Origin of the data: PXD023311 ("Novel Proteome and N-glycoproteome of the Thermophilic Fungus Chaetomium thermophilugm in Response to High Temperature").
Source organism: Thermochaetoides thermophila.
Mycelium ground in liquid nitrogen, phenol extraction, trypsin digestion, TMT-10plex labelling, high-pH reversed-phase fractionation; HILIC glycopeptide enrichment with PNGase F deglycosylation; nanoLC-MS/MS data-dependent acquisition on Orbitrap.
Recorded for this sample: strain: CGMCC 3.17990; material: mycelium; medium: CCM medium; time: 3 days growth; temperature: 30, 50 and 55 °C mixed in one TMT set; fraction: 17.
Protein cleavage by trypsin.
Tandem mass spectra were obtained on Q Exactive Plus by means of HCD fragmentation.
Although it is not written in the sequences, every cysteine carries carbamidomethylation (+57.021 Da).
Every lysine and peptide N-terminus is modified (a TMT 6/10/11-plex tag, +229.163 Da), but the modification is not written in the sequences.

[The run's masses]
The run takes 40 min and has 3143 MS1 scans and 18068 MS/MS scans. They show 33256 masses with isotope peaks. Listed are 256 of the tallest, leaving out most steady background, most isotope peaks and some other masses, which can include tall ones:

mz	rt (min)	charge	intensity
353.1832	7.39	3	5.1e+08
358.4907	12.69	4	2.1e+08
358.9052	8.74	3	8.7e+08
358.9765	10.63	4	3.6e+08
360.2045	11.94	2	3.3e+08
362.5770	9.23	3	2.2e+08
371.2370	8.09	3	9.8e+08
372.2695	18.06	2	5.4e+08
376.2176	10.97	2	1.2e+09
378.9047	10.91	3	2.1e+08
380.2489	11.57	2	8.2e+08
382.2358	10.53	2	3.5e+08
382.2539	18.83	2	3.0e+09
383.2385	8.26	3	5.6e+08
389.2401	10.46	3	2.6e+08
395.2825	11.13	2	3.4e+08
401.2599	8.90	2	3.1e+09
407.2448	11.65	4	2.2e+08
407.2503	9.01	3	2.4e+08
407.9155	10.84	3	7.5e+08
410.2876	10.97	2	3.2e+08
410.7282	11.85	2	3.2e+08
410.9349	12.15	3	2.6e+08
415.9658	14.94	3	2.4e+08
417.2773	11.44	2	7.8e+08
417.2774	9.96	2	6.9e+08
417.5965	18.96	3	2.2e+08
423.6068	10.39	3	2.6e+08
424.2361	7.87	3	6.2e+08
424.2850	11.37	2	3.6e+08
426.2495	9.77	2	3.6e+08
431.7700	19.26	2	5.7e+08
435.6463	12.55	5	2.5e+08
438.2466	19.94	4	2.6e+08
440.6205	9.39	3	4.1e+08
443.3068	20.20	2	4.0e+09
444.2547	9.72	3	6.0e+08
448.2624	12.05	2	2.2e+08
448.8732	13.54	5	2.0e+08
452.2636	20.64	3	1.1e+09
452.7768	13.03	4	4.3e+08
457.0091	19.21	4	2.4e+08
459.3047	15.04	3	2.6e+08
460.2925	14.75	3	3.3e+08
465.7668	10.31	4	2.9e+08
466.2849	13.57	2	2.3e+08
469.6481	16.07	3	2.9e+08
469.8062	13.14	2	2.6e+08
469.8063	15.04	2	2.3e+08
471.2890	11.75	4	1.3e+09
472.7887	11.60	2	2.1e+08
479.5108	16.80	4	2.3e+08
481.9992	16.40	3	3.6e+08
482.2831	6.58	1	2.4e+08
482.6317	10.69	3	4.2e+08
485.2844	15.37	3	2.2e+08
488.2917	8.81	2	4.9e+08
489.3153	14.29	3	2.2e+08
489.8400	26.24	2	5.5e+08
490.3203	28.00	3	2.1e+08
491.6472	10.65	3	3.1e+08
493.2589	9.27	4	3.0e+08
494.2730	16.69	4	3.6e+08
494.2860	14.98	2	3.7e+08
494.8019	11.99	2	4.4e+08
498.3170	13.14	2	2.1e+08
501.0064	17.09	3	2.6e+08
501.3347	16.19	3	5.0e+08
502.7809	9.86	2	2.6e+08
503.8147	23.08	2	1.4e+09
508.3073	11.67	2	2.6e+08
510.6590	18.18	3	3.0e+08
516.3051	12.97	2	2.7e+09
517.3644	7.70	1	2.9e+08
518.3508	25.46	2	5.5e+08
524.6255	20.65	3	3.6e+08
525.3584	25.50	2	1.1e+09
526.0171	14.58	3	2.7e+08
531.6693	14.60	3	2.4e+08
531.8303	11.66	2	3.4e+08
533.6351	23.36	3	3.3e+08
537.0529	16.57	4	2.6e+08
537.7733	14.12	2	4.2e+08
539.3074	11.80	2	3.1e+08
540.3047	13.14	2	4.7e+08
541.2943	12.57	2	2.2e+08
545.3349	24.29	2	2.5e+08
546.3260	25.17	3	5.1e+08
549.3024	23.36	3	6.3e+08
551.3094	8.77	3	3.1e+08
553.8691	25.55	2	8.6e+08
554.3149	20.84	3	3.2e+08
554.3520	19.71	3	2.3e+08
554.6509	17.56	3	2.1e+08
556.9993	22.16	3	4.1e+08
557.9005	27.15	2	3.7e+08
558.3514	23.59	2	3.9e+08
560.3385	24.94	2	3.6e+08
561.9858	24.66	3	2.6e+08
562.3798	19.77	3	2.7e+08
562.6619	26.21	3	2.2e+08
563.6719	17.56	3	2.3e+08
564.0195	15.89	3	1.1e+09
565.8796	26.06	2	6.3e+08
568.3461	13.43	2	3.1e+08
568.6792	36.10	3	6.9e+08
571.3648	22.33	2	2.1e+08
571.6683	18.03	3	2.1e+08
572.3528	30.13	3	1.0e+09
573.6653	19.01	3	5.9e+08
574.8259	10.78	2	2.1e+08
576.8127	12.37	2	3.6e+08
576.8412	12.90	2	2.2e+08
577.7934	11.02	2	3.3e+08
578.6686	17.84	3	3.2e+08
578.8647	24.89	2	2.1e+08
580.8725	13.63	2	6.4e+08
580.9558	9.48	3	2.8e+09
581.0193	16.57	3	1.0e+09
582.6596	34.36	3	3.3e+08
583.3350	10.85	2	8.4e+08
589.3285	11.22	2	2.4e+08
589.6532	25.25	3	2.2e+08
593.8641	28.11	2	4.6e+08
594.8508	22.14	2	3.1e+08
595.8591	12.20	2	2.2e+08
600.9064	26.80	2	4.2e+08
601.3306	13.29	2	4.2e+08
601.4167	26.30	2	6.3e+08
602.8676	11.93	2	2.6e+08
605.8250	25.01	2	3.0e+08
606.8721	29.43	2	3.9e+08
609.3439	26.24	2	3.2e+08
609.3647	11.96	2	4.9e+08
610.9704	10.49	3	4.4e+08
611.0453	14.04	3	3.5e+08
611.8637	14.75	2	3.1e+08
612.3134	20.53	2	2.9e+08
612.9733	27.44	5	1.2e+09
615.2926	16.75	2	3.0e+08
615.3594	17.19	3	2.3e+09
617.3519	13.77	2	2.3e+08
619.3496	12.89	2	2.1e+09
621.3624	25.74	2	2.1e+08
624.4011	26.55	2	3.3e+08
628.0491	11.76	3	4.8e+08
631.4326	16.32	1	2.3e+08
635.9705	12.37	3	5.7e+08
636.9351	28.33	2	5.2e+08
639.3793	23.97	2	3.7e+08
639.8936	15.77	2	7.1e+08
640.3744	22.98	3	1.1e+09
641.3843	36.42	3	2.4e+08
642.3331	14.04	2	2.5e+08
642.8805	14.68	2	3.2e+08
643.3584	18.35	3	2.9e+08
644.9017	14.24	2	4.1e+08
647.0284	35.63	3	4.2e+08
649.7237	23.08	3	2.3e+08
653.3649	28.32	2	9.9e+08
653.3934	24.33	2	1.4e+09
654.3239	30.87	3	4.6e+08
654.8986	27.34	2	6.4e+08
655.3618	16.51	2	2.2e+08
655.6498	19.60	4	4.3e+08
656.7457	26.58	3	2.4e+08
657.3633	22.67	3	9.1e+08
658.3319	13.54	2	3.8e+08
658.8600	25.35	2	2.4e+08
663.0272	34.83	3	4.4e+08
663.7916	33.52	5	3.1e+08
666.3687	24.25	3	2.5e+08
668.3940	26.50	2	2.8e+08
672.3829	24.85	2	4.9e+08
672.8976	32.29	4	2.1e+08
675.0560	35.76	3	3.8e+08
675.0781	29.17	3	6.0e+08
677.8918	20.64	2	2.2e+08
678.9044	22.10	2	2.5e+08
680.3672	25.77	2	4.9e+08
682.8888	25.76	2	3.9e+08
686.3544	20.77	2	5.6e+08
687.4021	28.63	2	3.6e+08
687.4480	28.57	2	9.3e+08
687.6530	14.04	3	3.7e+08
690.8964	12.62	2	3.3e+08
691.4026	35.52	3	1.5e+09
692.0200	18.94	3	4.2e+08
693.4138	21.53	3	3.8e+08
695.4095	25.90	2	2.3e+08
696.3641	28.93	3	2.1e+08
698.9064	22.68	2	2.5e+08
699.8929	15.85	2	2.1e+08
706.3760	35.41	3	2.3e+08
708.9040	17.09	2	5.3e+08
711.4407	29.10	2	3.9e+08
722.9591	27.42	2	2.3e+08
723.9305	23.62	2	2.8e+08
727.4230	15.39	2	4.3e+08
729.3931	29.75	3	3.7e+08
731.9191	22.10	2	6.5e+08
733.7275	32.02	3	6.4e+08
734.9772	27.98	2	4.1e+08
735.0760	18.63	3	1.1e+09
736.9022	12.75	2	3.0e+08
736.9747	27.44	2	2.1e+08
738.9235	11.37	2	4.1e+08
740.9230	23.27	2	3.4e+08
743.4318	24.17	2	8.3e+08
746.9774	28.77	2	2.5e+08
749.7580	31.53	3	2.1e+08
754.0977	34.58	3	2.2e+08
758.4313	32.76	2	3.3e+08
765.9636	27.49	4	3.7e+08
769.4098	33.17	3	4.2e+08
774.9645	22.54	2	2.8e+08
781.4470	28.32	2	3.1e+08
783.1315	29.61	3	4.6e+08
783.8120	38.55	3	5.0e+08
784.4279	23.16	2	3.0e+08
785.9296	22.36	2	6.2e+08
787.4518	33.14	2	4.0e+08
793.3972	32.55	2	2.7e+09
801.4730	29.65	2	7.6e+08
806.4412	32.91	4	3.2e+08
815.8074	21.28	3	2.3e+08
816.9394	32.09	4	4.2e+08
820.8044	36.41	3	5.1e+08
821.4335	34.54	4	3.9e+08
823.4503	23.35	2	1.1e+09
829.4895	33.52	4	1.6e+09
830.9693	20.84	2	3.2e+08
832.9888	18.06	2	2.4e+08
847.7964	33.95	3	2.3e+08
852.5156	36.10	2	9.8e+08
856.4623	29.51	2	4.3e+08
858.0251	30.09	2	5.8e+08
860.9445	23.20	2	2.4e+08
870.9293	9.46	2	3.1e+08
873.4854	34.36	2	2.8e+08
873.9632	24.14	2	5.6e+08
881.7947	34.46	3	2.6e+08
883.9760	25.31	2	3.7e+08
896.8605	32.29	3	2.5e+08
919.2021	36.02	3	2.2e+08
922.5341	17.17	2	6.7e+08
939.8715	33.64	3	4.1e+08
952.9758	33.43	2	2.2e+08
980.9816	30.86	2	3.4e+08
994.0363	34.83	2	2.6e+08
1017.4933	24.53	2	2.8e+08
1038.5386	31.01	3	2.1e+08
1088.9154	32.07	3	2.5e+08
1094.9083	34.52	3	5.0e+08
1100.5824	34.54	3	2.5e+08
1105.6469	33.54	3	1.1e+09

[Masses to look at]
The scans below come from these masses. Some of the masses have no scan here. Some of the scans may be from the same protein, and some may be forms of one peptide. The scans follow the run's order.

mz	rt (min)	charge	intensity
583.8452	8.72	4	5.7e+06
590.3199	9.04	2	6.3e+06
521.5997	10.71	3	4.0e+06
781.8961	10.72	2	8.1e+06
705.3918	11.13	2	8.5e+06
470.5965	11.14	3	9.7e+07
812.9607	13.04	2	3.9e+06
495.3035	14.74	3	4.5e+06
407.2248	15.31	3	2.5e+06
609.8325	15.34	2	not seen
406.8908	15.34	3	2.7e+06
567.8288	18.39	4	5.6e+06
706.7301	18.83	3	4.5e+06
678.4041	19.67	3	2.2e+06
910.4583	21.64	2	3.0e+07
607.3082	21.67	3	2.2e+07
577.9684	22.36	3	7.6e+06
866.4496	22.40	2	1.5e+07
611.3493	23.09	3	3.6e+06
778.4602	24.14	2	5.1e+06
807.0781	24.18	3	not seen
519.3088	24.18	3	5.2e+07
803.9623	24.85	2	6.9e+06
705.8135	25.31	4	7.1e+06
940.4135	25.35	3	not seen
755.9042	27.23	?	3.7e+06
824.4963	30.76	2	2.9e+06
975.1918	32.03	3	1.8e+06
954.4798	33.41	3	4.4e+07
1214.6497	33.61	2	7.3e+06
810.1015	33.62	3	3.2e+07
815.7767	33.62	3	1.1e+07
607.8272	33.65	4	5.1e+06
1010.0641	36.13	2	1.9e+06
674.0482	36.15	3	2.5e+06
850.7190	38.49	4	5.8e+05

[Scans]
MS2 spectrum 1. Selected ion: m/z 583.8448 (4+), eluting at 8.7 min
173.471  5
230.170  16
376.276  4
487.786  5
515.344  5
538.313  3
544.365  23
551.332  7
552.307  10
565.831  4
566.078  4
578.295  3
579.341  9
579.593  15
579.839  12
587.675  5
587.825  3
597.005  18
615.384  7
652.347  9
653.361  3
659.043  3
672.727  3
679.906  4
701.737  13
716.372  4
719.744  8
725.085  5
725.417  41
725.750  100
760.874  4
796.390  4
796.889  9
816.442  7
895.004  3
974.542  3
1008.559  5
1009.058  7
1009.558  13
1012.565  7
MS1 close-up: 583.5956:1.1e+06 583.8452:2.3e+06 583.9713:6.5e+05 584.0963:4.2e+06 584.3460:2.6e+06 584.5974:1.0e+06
ID: SGKNEEAEQKPAK
Confidence: 0.99
Source protein: Peptidyl-prolyl cis-trans isomerase (CTHT_0070070, G0SHH8, Chaetomium thermophilum)
Peak assignments:
230.170  intact tag
376.276  y1
487.786  b5++
515.344  y5++
544.365  y3
552.307  b6++
579.341  parent-H2O++++
579.593  parent-NH3++++
579.839  parent-NH3++++ 13C
587.825  b7++
597.005  b10+++
615.384  y7++
652.347  b8++
672.727  y12+++
679.906  y8++
716.372  b9++
895.004  b10++

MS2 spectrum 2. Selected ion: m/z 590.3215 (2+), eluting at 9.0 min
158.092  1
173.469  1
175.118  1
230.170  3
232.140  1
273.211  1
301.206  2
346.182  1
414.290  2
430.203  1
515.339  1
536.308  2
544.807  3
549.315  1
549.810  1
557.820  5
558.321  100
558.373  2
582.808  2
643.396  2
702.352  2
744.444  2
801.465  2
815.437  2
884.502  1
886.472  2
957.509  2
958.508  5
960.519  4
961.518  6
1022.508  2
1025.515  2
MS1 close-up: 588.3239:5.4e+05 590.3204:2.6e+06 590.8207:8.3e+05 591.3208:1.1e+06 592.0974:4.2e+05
ID: ALTQTGM(ox)GR
Confidence: 0.90
Source protein: Acyl-CoA dehydrogenase-like protein (CTHT_0063350, G0SED4, Chaetomium thermophilum)
Peak assignments:
158.092  y1-NH3
175.118  y1
230.170  intact tag
232.140  y2
273.211  a1
301.206  b1
414.290  b2
515.339  b3
558.321  parent-CH4SO++
643.396  b4
702.352  y7-CH4SO
744.444  b5
801.465  b6
815.437  y8-CH4SO
884.502  b7-CH4SO

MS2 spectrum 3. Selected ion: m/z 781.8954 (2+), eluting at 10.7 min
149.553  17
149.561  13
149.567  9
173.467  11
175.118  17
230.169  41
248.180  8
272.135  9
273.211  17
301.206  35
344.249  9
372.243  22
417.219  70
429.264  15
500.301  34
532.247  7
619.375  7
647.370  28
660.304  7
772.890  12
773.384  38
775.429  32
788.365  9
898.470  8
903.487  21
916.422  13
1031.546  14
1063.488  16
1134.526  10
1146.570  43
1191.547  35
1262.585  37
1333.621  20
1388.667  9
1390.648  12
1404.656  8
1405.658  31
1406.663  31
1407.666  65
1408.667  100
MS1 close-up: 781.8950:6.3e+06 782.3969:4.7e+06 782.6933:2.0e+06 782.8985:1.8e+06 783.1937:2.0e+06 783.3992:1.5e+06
ID: AAGAFQQQDQNR
Confidence: 0.99
Source protein: GTPase-activating protein for-like protein (CTHT_0033600, G0S5U0, Chaetomium thermophilum)
Peak assignments:
175.118  y1
230.169  intact tag
272.135  y2-NH3
273.211  a1
301.206  b1
344.249  a2
372.243  b2
417.219  y3
429.264  b3
500.301  b4
532.247  y4
619.375  a5
647.370  b5
660.304  y5
772.890  parent-H2O++
773.384  parent-NH3++
775.429  b6
788.365  y6
903.487  b7
916.422  y7
1031.546  b8
1063.488  y8
1134.526  y9
1146.570  b9
1191.547  y10
1262.585  y11
1388.667  b11

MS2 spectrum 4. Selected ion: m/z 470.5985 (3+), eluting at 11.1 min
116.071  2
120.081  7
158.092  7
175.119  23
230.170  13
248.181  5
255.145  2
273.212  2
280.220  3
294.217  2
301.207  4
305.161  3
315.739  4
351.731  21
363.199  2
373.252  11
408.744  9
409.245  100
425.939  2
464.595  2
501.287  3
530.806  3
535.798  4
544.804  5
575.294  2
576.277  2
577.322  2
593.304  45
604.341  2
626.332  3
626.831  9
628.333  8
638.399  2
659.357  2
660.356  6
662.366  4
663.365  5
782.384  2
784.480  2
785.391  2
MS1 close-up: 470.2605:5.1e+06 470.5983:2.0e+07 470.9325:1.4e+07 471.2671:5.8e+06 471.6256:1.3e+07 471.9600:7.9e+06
ID: KDDPSSFR
Confidence: 0.99
Source protein: Protein transport protein SEC23 (CTHT_0066370, G0SGH7, Chaetomium thermophilum)
Peak assignments:
120.081  Imm-F
158.092  y1-NH3
175.119  y1
230.170  intact tag
294.217  b1++
305.161  y2-NH3
351.731  b2++
409.245  b3++
464.595  parent-H2O+++
501.287  b5++
535.798  b6-H2O++
544.804  b6++
575.294  y5-H2O
576.277  y5-NH3
593.304  y5

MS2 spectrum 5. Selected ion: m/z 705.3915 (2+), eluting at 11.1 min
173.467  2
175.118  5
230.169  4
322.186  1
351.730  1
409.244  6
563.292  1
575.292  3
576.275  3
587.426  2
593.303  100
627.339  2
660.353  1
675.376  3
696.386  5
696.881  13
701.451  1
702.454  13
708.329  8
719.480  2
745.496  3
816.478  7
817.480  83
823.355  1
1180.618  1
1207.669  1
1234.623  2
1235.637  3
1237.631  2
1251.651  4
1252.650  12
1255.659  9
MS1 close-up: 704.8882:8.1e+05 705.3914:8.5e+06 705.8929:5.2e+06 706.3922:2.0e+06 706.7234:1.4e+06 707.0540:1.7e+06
ID: KDDPSSFR
Confidence: 0.99
Source protein: Protein transport protein SEC23 (CTHT_0066370, G0SGH7, Chaetomium thermophilum)
Peak assignments:
175.118  y1
230.169  intact tag
322.186  y2
575.292  y5-H2O
576.275  y5-NH3
587.426  b1
593.303  y5
696.386  parent-H2O++
696.881  parent-NH3++
702.454  b2
708.329  y6
817.480  b3
823.355  y7

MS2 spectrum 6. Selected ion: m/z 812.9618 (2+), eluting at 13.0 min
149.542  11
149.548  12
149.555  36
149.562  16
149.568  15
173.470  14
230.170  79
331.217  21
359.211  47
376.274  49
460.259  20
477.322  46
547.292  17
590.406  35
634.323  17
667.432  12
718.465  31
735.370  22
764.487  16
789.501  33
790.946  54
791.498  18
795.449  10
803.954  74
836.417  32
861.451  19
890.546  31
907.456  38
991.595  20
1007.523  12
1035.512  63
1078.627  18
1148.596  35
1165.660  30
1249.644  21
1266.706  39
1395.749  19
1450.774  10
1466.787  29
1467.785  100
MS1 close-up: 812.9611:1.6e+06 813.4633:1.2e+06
ID: ETSSTTAQLTK
Confidence: 0.99
Source protein: DNA damage-binding protein 1 (CTHT_0036510, G0S7D9, Chaetomium thermophilum)
Peak assignments:
230.170  intact tag
331.217  a1
359.211  b1
376.274  y1
460.259  b2
477.322  y2
547.292  b3
590.406  y3
634.323  b4
718.465  y4
735.370  b5
789.501  y5
803.954  parent-H2O++
836.417  b6
890.546  y6
907.456  b7
991.595  y7
1007.523  a8
1035.512  b8
1078.627  y8
1148.596  b9
1165.660  y9
1249.644  b10
1266.706  y10

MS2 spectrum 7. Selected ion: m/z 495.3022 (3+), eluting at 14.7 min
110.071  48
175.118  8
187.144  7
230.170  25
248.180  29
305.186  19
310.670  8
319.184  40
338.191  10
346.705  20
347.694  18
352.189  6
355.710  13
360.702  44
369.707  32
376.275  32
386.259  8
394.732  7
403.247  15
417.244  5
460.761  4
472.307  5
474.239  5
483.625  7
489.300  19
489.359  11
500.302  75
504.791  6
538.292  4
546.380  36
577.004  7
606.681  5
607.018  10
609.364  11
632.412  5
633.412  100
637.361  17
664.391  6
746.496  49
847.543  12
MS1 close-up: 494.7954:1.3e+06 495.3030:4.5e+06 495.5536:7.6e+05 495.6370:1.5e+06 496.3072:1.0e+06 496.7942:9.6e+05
ID: GVNHTLSGLK
Confidence: 0.99
Source protein: Alternative oxidase (CTHT_0031430, G0S4L5, Chaetomium thermophilum)
Peak assignments:
110.071  Imm-H
230.170  intact tag
310.670  b4-NH3++
319.184  b4++
360.702  b5-H2O++
369.707  b5++
376.275  y1
386.259  b2
417.244  b6-H2O++
460.761  b7-H2O++
472.307  a3
489.300  parent-H2O+++
489.359  y2
500.302  b3
546.380  y3
609.364  a4
633.412  y4
637.361  b4
746.496  y5
847.543  y6

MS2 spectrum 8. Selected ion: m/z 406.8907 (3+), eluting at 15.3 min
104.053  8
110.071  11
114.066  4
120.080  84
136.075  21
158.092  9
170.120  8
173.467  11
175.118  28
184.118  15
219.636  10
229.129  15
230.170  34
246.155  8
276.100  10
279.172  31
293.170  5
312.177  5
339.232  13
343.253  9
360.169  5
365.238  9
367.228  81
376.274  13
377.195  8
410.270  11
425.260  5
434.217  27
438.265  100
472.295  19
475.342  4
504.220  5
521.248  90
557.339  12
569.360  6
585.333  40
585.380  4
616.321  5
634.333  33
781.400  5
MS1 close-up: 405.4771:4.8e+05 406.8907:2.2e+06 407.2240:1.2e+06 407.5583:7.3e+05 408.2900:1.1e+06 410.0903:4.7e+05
ID: HAFLSGMAR
Confidence: 0.99
Source protein: DM2 domain-containing protein (CTHT_0007300, G0RYN3, Chaetomium thermophilum)
Peak assignments:
104.053  Imm-M
110.071  Imm-H
120.080  Imm-F
158.092  y1-NH3
175.118  y1
184.118  b1++
219.636  b2++
229.129  y2-NH3
230.170  intact tag
246.155  y2
276.100  int SGM
293.170  b3++
339.232  a1
360.169  y3-NH3
367.228  b1
377.195  y3
410.270  a2
434.217  y4
438.265  b2
504.220  y5-NH3
521.248  y5
557.339  a3
585.333  b3
616.321  y6-H2O
634.333  y6
781.400  y7

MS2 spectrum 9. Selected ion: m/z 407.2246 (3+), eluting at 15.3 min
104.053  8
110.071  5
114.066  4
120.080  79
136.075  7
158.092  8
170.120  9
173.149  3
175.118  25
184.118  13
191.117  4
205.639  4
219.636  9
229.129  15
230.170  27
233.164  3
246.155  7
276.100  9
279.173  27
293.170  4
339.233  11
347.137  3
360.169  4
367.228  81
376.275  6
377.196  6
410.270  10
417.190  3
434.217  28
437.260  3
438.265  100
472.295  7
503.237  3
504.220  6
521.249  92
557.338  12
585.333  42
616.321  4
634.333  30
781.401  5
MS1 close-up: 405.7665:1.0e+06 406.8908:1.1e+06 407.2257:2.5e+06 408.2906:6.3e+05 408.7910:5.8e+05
ID: HAFLSGMAR as its M+1 isotope
Confidence: 0.99
Source protein: DM2 domain-containing protein (CTHT_0007300, G0RYN3, Chaetomium thermophilum)
Peak assignments:
104.053  Imm-M
110.071  Imm-H
120.080  Imm-F
158.092  y1-NH3
175.118  y1
184.118  b1++
219.636  b2++
229.129  y2-NH3
230.170  intact tag
246.155  y2
276.100  int SGM
293.170  b3++
339.233  a1
347.137  int SGMA
360.169  y3-NH3
367.228  b1
377.196  y3
410.270  a2
417.190  y4-NH3
434.217  y4
438.265  b2
503.237  y5-H2O
504.220  y5-NH3
521.249  y5
557.338  a3
585.333  b3
616.321  y6-H2O
634.333  y6
781.401  y7

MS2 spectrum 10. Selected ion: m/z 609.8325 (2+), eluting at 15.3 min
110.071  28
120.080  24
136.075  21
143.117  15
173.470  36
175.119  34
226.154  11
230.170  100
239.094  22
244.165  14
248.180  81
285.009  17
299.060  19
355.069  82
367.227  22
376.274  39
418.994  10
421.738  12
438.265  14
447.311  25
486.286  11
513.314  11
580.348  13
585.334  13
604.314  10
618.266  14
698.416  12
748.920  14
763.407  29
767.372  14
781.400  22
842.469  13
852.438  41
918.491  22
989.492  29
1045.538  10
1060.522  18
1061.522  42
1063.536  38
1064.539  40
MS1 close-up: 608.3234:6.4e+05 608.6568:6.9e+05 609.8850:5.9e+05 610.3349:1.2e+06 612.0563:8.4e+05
The same neutral mass as scan 8, at another charge and at about the same time. The peaks in common include scan 8's b1, b2, b3, y1 and y7.
ID: HAFLSGMAR
Confidence: 0.99
Source protein: DM2 domain-containing protein (CTHT_0007300, G0RYN3, Chaetomium thermophilum)
Peak assignments:
110.071  Imm-H
120.080  Imm-F
175.119  y1
230.170  intact tag
367.227  b1
421.738  b6++
438.265  b2
585.334  b3
698.416  b4
781.400  y7
842.469  b6
852.438  y8

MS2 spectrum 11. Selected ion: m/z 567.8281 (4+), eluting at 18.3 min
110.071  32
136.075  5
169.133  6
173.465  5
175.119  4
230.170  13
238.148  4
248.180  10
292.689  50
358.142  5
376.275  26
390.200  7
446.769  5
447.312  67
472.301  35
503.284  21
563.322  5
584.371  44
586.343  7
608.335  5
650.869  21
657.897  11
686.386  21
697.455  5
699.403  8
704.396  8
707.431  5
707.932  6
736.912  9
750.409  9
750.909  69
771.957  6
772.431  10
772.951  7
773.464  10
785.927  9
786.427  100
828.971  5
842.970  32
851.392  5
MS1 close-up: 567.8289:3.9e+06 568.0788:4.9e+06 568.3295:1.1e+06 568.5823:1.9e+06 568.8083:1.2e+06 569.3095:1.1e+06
ID: DAGLKPMEAEAIHAK
Confidence: 0.99
Source protein: Translation machinery-associated protein 16 (CTHT_0017350, G0S2I5, Chaetomium thermophilum)
Peak assignments:
110.071  Imm-H
230.170  intact tag
292.689  y3++
358.142  int PME
376.275  y1
447.312  y2
472.301  b5++
563.322  parent-H2O++++
584.371  y3
586.343  b4
650.869  b8++
686.386  b9++
697.455  y4
750.909  b10++
786.427  b11++
842.970  b12++

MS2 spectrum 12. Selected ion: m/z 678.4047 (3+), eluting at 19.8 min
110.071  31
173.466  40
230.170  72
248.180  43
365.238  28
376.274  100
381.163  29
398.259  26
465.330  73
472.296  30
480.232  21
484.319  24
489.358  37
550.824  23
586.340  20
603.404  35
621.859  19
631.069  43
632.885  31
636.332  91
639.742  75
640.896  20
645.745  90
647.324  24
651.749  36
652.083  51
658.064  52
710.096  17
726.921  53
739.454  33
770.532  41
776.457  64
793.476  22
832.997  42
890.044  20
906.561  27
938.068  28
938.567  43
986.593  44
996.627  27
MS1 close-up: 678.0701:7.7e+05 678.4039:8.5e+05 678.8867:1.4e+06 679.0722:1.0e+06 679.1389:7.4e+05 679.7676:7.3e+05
ID: no peptide assigned

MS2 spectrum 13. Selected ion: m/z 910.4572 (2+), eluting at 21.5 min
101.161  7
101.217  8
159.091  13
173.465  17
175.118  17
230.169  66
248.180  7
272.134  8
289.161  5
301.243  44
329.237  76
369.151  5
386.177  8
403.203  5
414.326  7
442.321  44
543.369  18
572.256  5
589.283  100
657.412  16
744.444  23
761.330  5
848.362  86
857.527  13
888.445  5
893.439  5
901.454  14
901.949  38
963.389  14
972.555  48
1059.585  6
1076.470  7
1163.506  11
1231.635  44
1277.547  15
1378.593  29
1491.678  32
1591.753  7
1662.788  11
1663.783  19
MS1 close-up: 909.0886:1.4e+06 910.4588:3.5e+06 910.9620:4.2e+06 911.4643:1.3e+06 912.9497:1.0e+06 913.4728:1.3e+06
ID: VITNSIDSGDWNNR
Confidence: 0.99
Source protein: Deacetylase-like protein (CTHT_0019820, G0S364, Chaetomium thermophilum)
Peak assignments:
159.091  Imm-W
175.118  y1
230.169  intact tag
272.134  y2-NH3
289.161  y2
301.243  a1
329.237  b1
386.177  y3-NH3
403.203  y3
414.326  a2
442.321  b2
543.369  b3
572.256  y4-NH3
589.283  y4
657.412  b4
744.444  b5
761.330  y6
848.362  y7
857.527  b6
901.454  parent-H2O++
901.949  parent-NH3++
963.389  y8
972.555  b7
1059.585  b8
1076.470  y9
1163.506  y10
1231.635  b10
1277.547  y11
1378.593  y12
1491.678  y13

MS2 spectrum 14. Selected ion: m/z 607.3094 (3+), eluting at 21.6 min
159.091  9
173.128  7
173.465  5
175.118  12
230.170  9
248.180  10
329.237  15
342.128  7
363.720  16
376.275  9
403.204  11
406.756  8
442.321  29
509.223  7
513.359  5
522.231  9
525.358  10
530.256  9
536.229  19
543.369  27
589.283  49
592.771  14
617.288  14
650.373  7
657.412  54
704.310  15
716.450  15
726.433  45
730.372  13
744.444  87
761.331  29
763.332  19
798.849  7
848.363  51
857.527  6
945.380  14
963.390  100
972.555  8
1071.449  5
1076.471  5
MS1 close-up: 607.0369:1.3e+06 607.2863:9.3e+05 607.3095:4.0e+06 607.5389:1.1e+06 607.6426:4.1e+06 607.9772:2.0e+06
Same neutral mass as scan 13, in a different charge state and at about the same time. Recurring here: scan 13's b7, y1, y3, y4, y6, y7, y8 and y9.
ID: VITNSIDSGDWNNR
Confidence: 0.99
Source protein: Deacetylase-like protein (CTHT_0019820, G0S364, Chaetomium thermophilum)
Peak assignments:
159.091  Imm-W
175.118  y1
230.170  intact tag
329.237  b1
403.204  y3
442.321  b2
525.358  b3-H2O
543.369  b3
589.283  y4
657.412  b4
704.310  y5
716.450  a5
726.433  b5-H2O
744.444  b5
761.331  y6
848.363  y7
857.527  b6
945.380  y8-H2O
963.390  y8
972.555  b7
1076.471  y9

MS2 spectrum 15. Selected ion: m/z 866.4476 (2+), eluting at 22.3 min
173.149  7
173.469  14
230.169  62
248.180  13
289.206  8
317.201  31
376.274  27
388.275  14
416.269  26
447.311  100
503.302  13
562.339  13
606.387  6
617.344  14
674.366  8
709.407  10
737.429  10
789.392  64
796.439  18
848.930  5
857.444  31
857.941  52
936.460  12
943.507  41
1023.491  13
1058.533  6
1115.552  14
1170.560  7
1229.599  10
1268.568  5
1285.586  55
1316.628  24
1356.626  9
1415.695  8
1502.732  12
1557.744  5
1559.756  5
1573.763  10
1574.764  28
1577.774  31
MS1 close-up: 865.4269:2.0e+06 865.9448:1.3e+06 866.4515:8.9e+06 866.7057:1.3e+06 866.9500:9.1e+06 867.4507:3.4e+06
ID: SVSNGDFSFDAK
Confidence: 0.99
Source protein: GOLD domain-containing protein (CTHT_0058050, G0SCQ4, Chaetomium thermophilum)
Peak assignments:
230.169  intact tag
289.206  a1
317.201  b1
376.274  y1
388.275  a2
416.269  b2
447.311  y2
503.302  b3
562.339  y3
617.344  b4
674.366  b5
709.407  y4
789.392  b6
796.439  y5
857.444  parent-H2O++
857.941  parent-NH3++
936.460  b7
943.507  y6
1023.491  b8
1058.533  y7
1115.552  y8
1170.560  b9
1229.599  y9
1268.568  b10-NH3
1285.586  b10
1316.628  y10
1356.626  b11
1415.695  y11

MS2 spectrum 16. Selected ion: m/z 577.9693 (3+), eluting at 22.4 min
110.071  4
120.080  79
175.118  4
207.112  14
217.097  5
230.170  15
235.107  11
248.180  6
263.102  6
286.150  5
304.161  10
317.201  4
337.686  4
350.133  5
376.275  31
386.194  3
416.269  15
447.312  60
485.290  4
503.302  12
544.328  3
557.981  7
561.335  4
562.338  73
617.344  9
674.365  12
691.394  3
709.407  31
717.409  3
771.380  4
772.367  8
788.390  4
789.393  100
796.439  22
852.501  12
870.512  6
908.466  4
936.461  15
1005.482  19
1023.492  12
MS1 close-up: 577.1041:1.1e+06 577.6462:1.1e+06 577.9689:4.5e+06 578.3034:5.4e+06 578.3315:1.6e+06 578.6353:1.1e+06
Same neutral mass as scan 15, at another charge and at about the same time. Recurring here: that scan's b6, b7, b8, y1, y2, y3, y4 and y5.
ID: SVSNGDFSFDAK
Confidence: 0.99
Source protein: GOLD domain-containing protein (CTHT_0058050, G0SCQ4, Chaetomium thermophilum)
Peak assignments:
120.080  Imm-F
207.112  int FS-CO
217.097  int FS-H2O
230.170  intact tag
235.107  int FS
263.102  int DF
317.201  b1
350.133  int DFS
376.275  y1
416.269  b2
447.312  y2
485.290  b3-H2O
503.302  b3
544.328  y3-H2O
562.338  y3
617.344  b4
674.365  b5
691.394  y4-H2O
709.407  y4
771.380  b6-H2O
772.367  b6-NH3
789.393  b6
796.439  y5
908.466  a7
936.461  b7
1005.482  b8-H2O
1023.492  b8

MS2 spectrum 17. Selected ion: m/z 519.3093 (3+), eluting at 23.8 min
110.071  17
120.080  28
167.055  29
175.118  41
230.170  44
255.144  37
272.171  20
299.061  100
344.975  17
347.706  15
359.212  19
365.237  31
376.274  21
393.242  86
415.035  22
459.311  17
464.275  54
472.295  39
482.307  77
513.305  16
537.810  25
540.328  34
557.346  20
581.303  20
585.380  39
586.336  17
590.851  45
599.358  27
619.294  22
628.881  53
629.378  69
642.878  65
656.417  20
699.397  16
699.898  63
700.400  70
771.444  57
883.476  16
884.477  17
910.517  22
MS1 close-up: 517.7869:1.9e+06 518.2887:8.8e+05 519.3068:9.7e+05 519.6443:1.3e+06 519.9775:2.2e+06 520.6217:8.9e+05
ID: ELIADRFPLPR
Confidence: 0.99
Source protein: Protein transport protein SEC23 (CTHT_0066370, G0SGH7, Chaetomium thermophilum)
Peak assignments:
120.080  Imm-F
175.118  y1
230.170  intact tag
255.144  y2-NH3
272.171  y2
359.212  b1
393.242  y6++
464.275  b6++
472.295  b2
482.307  y4
513.305  parent-H2O+++
537.810  b7++
585.380  b3
586.336  b8++
599.358  y10++
629.378  y5
642.878  b9++
656.417  b4
771.444  b5
883.476  y7-NH3
884.477  y7-NH3 13C
910.517  b6-NH3

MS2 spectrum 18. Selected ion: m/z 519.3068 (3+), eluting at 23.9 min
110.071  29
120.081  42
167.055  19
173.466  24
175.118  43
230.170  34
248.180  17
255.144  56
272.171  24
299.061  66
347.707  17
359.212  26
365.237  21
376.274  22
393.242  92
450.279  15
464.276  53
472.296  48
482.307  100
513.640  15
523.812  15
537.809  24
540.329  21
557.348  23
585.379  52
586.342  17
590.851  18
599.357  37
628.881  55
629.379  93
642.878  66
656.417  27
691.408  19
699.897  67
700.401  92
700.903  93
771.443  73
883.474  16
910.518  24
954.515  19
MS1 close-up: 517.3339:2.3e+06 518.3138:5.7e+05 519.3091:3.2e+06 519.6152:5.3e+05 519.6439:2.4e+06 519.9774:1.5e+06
Same precursor as scan 17 and at about the same time. Recurring here: that scan's b8++, b9++, y1, y2, y4, y5, y6++ and y10++.
ID: ELIADRFPLPR
Confidence: 0.99
Source protein: Protein transport protein SEC23 (CTHT_0066370, G0SGH7, Chaetomium thermophilum)
Peak assignments:
120.081  Imm-F
175.118  y1
230.170  intact tag
255.144  y2-NH3
272.171  y2
359.212  b1
393.242  y6++
464.276  b6++
472.296  b2
482.307  y4
537.809  b7++
585.379  b3
586.342  b8++
599.357  y10++
629.379  y5
642.878  b9++
656.417  b4
691.408  b10++
771.443  b5
883.474  y7-NH3
910.518  b6-NH3
954.515  y8-NH3

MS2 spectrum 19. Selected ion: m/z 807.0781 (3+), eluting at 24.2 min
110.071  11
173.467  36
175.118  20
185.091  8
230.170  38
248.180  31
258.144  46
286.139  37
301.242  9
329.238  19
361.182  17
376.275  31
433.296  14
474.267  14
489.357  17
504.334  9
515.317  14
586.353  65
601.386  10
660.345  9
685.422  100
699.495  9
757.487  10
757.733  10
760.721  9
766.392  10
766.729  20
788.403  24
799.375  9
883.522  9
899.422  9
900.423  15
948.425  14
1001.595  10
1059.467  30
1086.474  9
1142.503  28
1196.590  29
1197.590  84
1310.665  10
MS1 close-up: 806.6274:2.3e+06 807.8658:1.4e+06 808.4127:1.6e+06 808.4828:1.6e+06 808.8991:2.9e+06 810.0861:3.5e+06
ID: none found

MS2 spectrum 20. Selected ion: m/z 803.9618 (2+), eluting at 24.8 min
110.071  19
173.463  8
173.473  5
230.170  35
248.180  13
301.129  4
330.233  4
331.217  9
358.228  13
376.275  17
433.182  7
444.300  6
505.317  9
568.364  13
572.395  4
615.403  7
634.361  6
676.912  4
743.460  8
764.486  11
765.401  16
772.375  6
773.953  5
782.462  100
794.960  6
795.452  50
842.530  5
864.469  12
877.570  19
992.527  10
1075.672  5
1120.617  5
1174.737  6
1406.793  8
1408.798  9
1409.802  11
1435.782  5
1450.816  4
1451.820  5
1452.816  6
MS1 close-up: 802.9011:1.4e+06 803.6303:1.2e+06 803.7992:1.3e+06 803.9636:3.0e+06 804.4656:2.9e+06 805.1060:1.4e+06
ID: no peptide assigned

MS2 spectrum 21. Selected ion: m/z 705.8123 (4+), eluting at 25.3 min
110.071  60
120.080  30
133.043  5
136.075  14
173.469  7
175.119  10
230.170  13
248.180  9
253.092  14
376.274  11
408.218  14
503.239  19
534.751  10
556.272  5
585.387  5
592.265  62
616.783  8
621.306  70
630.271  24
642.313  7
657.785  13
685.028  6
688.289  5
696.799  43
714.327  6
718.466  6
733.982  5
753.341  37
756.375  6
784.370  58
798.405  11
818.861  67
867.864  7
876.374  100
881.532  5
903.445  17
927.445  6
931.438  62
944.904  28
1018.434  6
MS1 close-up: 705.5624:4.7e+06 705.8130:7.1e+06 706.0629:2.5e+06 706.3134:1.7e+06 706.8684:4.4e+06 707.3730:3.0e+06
ID: EFDYFHDMICCQEGVRPACR as its M+1 isotope
Confidence: 0.99
Source protein: Acyl-CoA dehydrogenase-like protein (CTHT_0063350, G0SED4, Chaetomium thermophilum)
Peak assignments:
110.071  Imm-H
120.080  Imm-F
133.043  Imm-C(cam)
136.075  Imm-Y
175.119  y1
230.170  intact tag
253.092  int HD
408.218  y7++
503.239  y4
534.751  b6++
592.265  b7++
616.783  y10++
621.306  b3
630.271  y15+++
642.313  y5-NH3
657.785  b8++
688.289  y11-NH3++
696.799  y11++
714.327  b9++
753.341  y12++
756.375  a4
784.370  b4
798.405  y7-NH3
818.861  y13++
867.864  y14-NH3++
876.374  y14++
903.445  a5
927.445  y8-NH3
931.438  b5
944.904  y15++
1018.434  y16++

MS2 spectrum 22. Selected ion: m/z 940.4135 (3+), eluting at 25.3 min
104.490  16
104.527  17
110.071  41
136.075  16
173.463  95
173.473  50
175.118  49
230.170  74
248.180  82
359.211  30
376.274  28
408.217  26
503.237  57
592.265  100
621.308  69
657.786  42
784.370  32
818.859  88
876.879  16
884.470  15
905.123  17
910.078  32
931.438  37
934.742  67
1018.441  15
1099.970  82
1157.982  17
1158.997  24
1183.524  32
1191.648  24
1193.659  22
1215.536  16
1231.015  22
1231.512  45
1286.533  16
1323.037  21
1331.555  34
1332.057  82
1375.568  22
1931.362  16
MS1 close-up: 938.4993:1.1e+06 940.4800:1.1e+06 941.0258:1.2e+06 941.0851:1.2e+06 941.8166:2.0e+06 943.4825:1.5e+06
ID: EFDYFHDMICCQEGVRPACR
Confidence: 0.90
Source protein: Acyl-CoA dehydrogenase-like protein (CTHT_0063350, G0SED4, Chaetomium thermophilum)
Peak assignments:
110.071  Imm-H
136.075  Imm-Y
175.118  y1
230.170  intact tag
359.211  b1
408.217  y7++
503.237  y4
592.265  b7++
621.308  b3
657.786  b8++
784.370  b4
818.859  y13++
931.438  b5
934.742  parent-NH3+++
1018.441  y16++
1099.970  y17++
1158.997  b16++
1183.524  b7
1215.536  y10-NH3
1231.015  y19++
1231.512  y19++ 13C
1375.568  y11-NH3

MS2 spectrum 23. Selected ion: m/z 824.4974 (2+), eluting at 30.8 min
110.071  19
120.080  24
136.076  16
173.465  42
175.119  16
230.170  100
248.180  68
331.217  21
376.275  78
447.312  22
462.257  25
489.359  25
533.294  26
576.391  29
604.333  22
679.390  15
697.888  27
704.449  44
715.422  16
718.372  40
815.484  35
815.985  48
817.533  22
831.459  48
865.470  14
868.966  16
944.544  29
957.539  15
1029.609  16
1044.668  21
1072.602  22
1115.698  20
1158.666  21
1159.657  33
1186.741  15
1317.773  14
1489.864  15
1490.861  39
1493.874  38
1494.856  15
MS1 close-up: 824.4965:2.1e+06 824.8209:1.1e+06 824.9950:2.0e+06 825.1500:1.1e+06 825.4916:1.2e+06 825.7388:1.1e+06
ID: TMAANLIQSLK
Confidence: 0.99
Source protein: Conserved oligomeric Golgi complex subunit 8 (CTHT_0003010, G0RZH8, Chaetomium thermophilum)
Peak assignments:
230.170  intact tag
331.217  b1
376.275  y1
462.257  b2
489.359  y2
533.294  b3
576.391  y3
604.333  b4
704.449  y4
718.372  b5
815.484  parent-H2O++
815.985  parent-NH3++
817.533  y5
831.459  b6
944.544  b7
1044.668  y7
1072.602  b8
1115.698  y8
1186.741  y9
1317.773  y10

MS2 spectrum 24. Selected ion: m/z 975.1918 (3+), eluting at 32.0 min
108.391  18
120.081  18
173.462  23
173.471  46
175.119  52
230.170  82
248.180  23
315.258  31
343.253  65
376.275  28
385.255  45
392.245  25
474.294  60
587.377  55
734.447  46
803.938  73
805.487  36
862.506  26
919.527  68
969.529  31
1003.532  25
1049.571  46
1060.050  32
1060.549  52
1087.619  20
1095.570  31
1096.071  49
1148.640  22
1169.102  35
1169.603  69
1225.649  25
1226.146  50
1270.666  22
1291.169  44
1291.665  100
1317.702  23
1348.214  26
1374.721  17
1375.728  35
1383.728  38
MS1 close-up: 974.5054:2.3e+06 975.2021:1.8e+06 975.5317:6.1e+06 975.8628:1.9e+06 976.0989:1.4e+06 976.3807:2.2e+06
ID: IMLFAGGPATEGPGMVVGPELREPIR
Confidence: 0.99
Source protein: Protein transport protein SEC23 (CTHT_0066370, G0SGH7, Chaetomium thermophilum)
Peak assignments:
120.081  Imm-F
175.119  y1
230.170  intact tag
315.258  a1
343.253  b1
385.255  y3
392.245  y6++
474.294  b2
587.377  b3
734.447  b4
803.938  y15++
805.487  b5
862.506  b6
919.527  b7
1049.571  y9-NH3
1060.050  y21++
1060.549  y21++ 13C
1087.619  b9
1095.570  y22++
1096.071  y22++ 13C
1148.640  y10-NH3
1169.102  y23++
1169.603  y23++ 13C
1225.649  y24++
1226.146  y24++ 13C
1291.169  y25++
1291.665  y25++ 13C
1317.702  b11
1374.721  b12

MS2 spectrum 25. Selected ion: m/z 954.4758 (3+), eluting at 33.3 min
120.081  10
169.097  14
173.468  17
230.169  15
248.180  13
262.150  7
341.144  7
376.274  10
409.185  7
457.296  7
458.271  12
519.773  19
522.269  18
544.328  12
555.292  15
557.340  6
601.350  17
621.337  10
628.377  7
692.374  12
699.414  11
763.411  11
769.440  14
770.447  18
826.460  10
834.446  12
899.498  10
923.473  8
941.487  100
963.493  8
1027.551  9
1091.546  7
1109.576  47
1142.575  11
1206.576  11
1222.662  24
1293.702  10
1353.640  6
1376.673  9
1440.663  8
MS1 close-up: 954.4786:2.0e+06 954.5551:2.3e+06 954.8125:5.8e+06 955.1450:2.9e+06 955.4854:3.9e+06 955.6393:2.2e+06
ID: NLSGPAGDPAIAQSFDQEAAAVLM(ox)SR
Confidence: 0.99
Source protein: Protein transport protein SEC23 (CTHT_0066370, G0SGH7, Chaetomium thermophilum)
Peak assignments:
120.081  Imm-F
169.097  int PA
230.169  intact tag
262.150  y2
341.144  int PAGD
409.185  y3
457.296  b2
458.271  y4-CH4SO
522.269  y4
544.328  b3
557.340  y5-CH4SO
601.350  b4
621.337  y5
628.377  y6-CH4SO
692.374  y6
699.414  y7-CH4SO
763.411  y7
769.440  b6
770.447  y8-CH4SO
826.460  b7
834.446  y8
899.498  y9-CH4SO
923.473  b8-H2O
941.487  b8
963.493  y9
1027.551  y10-CH4SO
1091.546  y10
1109.576  b10
1142.575  y11-CH4SO
1206.576  y11
1222.662  b11
1293.702  b12
1353.640  y12
1376.673  y13-CH4SO
1440.663  y13

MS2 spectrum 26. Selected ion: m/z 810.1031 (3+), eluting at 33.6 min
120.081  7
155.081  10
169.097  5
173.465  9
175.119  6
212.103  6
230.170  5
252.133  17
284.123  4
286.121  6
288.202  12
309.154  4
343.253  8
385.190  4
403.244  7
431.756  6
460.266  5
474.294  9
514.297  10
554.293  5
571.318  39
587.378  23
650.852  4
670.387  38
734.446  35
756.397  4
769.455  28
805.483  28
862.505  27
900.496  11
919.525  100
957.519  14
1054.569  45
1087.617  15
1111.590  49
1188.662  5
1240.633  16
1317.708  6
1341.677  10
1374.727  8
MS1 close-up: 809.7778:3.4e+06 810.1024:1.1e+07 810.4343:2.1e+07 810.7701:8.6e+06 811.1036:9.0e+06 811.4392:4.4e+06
Against scan 24, this peptide measures about 495.27 Da lighter. Shared peaks include that scan's b4, b5, b6, b7, b9, b11, b12 and y1.
ID: IMLFAGGPATEGPGMVVGPELR
Confidence: 0.99
Source protein: Protein transport protein SEC23 (CTHT_0066370, G0SGH7, Chaetomium thermophilum)
Peak assignments:
120.081  Imm-F
155.081  int GP
169.097  int PA
175.119  y1
212.103  int GGP
230.170  intact tag
284.123  int EGP
286.121  int PGM
288.202  y2
343.253  b1
385.190  int PGMV
474.294  b2
514.297  y4
554.293  y5-NH3
571.318  y5
587.378  b3
670.387  y6
734.446  b4
769.455  y7
805.483  b5
862.505  b6
900.496  y8
919.525  b7
957.519  y9
1054.569  y10
1087.617  b9
1111.590  y11
1188.662  b10
1240.633  y12
1317.708  b11
1341.677  y13
1374.727  b12

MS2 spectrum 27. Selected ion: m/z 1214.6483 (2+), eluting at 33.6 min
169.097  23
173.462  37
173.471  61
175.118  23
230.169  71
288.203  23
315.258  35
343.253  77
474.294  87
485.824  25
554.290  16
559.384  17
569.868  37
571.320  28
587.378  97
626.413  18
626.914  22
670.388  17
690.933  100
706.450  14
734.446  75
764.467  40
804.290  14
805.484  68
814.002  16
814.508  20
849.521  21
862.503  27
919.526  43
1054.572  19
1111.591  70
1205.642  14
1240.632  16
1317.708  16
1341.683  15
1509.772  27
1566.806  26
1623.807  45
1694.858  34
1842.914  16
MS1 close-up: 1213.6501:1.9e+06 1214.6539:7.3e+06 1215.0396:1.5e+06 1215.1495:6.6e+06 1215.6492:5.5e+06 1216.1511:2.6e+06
Same neutral mass as scan 26, at another charge and at about the same time. Shared peaks include that scan's y1, y2, y5, y6, y10, y11, y12 and y13.
ID: IMLFAGGPATEGPGMVVGPELR
Confidence: 0.99
Source protein: Protein transport protein SEC23 (CTHT_0066370, G0SGH7, Chaetomium thermophilum)
Peak assignments:
169.097  int PA
175.118  y1
230.169  intact tag
288.203  y2
315.258  a1
343.253  b1
474.294  b2
554.290  y5-NH3
559.384  a3
571.320  y5
587.378  b3
670.388  y6
706.450  a4
734.446  b4
805.484  b5
862.503  b6
919.526  b7
1054.572  y10
1111.591  y11
1205.642  parent-H2O++
1240.632  y12
1317.708  b11
1341.683  y13
1509.772  y15
1566.806  y16
1623.807  y17
1694.858  y18

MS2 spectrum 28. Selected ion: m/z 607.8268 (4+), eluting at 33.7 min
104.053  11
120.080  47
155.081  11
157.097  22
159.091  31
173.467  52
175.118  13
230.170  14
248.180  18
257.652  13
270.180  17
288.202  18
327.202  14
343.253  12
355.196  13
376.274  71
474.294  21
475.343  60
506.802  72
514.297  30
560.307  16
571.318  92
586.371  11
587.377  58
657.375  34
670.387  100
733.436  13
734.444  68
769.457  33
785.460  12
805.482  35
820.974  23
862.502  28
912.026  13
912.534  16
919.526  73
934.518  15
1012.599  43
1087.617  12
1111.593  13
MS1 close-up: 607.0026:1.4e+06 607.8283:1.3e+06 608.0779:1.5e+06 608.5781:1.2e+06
The same neutral mass as scan 27, in a different charge state and at about the same time. Recurring here: scan 27's b5, b6, b7, y1, y2, y5, y6 and y11.
ID: IMLFAGGPATEGPGMVVGPELR
Confidence: 0.99
Source protein: Protein transport protein SEC23 (CTHT_0066370, G0SGH7, Chaetomium thermophilum)
Peak assignments:
104.053  Imm-M
120.080  Imm-F
155.081  int GP
157.097  int VG
175.118  y1
230.170  intact tag
257.652  y4++
288.202  y2
343.253  b1
474.294  b2
514.297  y4
571.318  y5
587.377  b3
670.387  y6
734.444  b4
769.457  y7
805.482  b5
862.502  b6
919.526  b7
1087.617  b9
1111.593  y11

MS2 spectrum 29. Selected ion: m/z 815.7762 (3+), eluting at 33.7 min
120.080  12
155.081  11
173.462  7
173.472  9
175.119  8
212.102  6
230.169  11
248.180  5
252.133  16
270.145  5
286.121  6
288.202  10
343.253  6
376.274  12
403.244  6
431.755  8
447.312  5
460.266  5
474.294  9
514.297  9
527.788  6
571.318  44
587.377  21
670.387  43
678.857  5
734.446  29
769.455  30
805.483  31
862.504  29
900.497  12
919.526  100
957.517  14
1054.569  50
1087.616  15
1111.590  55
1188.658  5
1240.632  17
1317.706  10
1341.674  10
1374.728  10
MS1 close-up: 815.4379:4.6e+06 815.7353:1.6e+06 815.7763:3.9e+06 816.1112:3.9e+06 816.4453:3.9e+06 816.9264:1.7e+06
ID: IMLFAGGP(ox)ATEGPGMVVGPELR as its M+1 isotope
Confidence: 0.90
Source protein: Protein transport protein SEC23 (CTHT_0066370, G0SGH7, Chaetomium thermophilum)
Peak assignments:
120.080  Imm-F
155.081  int GP
175.119  y1
212.102  int GPG
230.169  intact tag
286.121  int PGM
288.202  y2
343.253  b1
474.294  b2
514.297  y4
527.788  y10++
571.318  y5
587.377  b3
670.387  y6
734.446  b4
769.455  y7
805.483  b5
862.504  b6
900.497  y8
919.526  b7
957.517  y9
1054.569  y10
1111.590  y11
1240.632  y12
1341.674  y13

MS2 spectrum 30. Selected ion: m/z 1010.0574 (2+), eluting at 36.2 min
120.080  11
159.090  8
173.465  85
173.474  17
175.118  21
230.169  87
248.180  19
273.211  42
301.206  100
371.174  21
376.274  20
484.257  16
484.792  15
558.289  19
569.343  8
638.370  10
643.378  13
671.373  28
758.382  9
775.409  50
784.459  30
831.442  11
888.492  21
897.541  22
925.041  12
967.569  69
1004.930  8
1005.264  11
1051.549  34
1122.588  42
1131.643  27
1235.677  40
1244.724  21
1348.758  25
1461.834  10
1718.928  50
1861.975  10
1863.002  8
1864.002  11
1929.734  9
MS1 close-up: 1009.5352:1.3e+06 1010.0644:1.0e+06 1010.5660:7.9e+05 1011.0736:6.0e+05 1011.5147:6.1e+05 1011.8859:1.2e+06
ID: APCLLLAYLPVGAFER
Confidence: 0.90
Source protein: Acetyl-CoA synthetase-like protein (CTHT_0010770, G0S0P6, Chaetomium thermophilum)
Peak assignments:
120.080  Imm-F
175.118  y1
230.169  intact tag
273.211  a1
301.206  b1
371.174  int PCL
484.257  int PCLL
558.289  b3
643.378  a4
671.373  b4
758.382  y7-NH3
775.409  y7
784.459  b5
888.492  y8
897.541  b6
1051.549  y9
1122.588  y10
1131.643  b8
1235.677  y11
1244.724  b9
1348.758  y12
1461.834  y13
1718.928  y15

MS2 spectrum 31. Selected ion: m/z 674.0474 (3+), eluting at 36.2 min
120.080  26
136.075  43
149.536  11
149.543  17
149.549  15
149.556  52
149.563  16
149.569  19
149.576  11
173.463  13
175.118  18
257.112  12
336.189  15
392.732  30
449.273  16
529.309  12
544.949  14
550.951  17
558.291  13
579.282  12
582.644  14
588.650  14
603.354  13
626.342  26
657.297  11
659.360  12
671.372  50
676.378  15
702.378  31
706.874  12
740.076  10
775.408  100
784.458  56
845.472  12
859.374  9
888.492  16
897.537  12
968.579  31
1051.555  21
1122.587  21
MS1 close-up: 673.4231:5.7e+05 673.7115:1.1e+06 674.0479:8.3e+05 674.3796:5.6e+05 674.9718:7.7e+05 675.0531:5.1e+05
ID: APCLLLAYLPVGAFER as its M+1 isotope
Confidence: 0.99
Source protein: Acetyl-CoA synthetase-like protein (CTHT_0010770, G0S0P6, Chaetomium thermophilum)
Peak assignments:
120.080  Imm-F
136.075  Imm-Y
175.118  y1
558.291  b3
579.282  y5
671.372  b4
775.408  y7
784.458  b5
888.492  y8
897.537  b6
968.579  b7
1051.555  y9
1122.587  y10

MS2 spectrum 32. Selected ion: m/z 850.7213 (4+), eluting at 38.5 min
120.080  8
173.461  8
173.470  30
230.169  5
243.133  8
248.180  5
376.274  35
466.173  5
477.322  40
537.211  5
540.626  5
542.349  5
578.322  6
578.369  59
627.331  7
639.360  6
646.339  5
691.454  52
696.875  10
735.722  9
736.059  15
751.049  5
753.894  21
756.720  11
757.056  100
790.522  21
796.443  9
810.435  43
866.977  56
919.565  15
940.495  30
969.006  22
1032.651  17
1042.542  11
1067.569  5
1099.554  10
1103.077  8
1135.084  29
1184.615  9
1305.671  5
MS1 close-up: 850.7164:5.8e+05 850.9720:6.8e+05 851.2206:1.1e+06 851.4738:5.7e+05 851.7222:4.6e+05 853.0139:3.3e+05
ID: IFEKDADDNLLM(ox)GFNAVLEVLTTK
Confidence: 0.99
Source protein: Protein transport protein SEC23 (CTHT_0066370, G0SGH7, Chaetomium thermophilum)
Peak assignments:
120.080  Imm-F
230.169  intact tag
243.133  int LE
376.274  y1
466.173  int M(ox)GFN
477.322  y2
578.369  y3
639.360  b7++
691.454  y4
696.875  b8++
753.894  b9++
790.522  y5
810.435  b10++
866.977  b11++
919.565  y6
940.495  b12++
969.006  b13++
1032.651  y7
1042.542  b14++
1099.554  b15++
1135.084  b16++
1184.615  b17++
1305.671  b19++

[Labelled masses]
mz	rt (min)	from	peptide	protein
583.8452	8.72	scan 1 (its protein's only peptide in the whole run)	SGKNEEAEQKPAK	Peptidyl-prolyl cis-trans isomerase (G0SHH8) (rests on one peptide)
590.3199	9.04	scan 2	ALTQTGM(ox)GR	Acyl-CoA dehydrogenase-like protein (G0SED4)
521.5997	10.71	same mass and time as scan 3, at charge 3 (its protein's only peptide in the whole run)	AAGAFQQQDQNR	GTPase-activating protein for-like protein (G0S5U0) (rests on one peptide)
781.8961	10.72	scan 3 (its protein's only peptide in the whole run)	AAGAFQQQDQNR	GTPase-activating protein for-like protein (G0S5U0) (rests on one peptide)
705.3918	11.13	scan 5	KDDPSSFR	Protein transport protein SEC23 (G0SGH7)
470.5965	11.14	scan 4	KDDPSSFR	Protein transport protein SEC23 (G0SGH7)
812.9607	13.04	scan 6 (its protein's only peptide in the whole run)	ETSSTTAQLTK	DNA damage-binding protein 1 (G0S7D9) (rests on one peptide)
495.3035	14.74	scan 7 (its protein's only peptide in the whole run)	GVNHTLSGLK	Alternative oxidase (G0S4L5) (rests on one peptide)
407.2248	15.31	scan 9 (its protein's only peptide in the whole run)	HAFLSGMAR as its M+1 isotope	DM2 domain-containing protein (G0RYN3) (rests on one peptide)
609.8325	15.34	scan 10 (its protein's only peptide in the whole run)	HAFLSGMAR	DM2 domain-containing protein (G0RYN3) (rests on one peptide)
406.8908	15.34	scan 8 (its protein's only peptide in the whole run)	HAFLSGMAR	DM2 domain-containing protein (G0RYN3) (rests on one peptide)
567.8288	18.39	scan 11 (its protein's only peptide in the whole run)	DAGLKPMEAEAIHAK	Translation machinery-associated protein 16 (G0S2I5) (rests on one peptide)
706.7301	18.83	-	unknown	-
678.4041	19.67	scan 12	unknown	-
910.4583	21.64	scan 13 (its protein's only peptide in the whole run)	VITNSIDSGDWNNR	Deacetylase-like protein (G0S364) (rests on one peptide)
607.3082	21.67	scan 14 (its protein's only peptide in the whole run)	VITNSIDSGDWNNR	Deacetylase-like protein (G0S364) (rests on one peptide)
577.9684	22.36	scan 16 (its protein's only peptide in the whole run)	SVSNGDFSFDAK	GOLD domain-containing protein (G0SCQ4) (rests on one peptide)
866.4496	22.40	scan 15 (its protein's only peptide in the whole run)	SVSNGDFSFDAK	GOLD domain-containing protein (G0SCQ4) (rests on one peptide)
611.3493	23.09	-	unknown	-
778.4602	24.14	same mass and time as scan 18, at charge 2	ELIADRFPLPR	Protein transport protein SEC23 (G0SGH7)
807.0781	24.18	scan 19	unknown	-
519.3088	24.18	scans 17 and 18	ELIADRFPLPR	Protein transport protein SEC23 (G0SGH7)
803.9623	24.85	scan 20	unknown	-
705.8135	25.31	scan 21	EFDYFHDMICCQEGVRPACR as its M+1 isotope	Acyl-CoA dehydrogenase-like protein (G0SED4)
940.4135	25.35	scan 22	EFDYFHDMICCQEGVRPACR	Acyl-CoA dehydrogenase-like protein (G0SED4)
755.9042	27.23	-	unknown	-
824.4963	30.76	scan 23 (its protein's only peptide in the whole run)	TMAANLIQSLK	Conserved oligomeric Golgi complex subunit 8 (G0RZH8) (rests on one peptide)
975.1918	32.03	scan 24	IMLFAGGPATEGPGMVVGPELREPIR	Protein transport protein SEC23 (G0SGH7)
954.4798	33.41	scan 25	NLSGPAGDPAIAQSFDQEAAAVLM(ox)SR	Protein transport protein SEC23 (G0SGH7)
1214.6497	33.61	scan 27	IMLFAGGPATEGPGMVVGPELR	Protein transport protein SEC23 (G0SGH7)
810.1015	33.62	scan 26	IMLFAGGPATEGPGMVVGPELR	Protein transport protein SEC23 (G0SGH7)
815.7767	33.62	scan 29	IMLFAGGP(ox)ATEGPGMVVGPELR as its M+1 isotope	Protein transport protein SEC23 (G0SGH7)
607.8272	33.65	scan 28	IMLFAGGPATEGPGMVVGPELR	Protein transport protein SEC23 (G0SGH7)
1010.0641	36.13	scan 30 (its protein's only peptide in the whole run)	APCLLLAYLPVGAFER	Acetyl-CoA synthetase-like protein (G0S0P6) (rests on one peptide)
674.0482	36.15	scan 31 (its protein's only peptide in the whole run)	APCLLLAYLPVGAFER as its M+1 isotope	Acetyl-CoA synthetase-like protein (G0S0P6) (rests on one peptide)
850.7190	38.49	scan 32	IFEKDADDNLLM(ox)GFNAVLEVLTTK	Protein transport protein SEC23 (G0SGH7)

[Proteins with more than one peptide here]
- Scans 2, 21 and 22: 2 peptides of Acyl-CoA dehydrogenase-like protein (CTHT_0063350, G0SED4, Chaetomium thermophilum). These scans cover residues 189-208 and 471-479 of its 519 residues.
- Scans 4, 5, 17, 18, 24, 25, 26, 27, 28, 29 and 32: 6 peptides of Protein transport protein SEC23 (CTHT_0066370, G0SGH7, Chaetomium thermophilum). These scans cover residues 289-314, 392-415, 506-531, 565-572 and 698-708 of its 773 residues.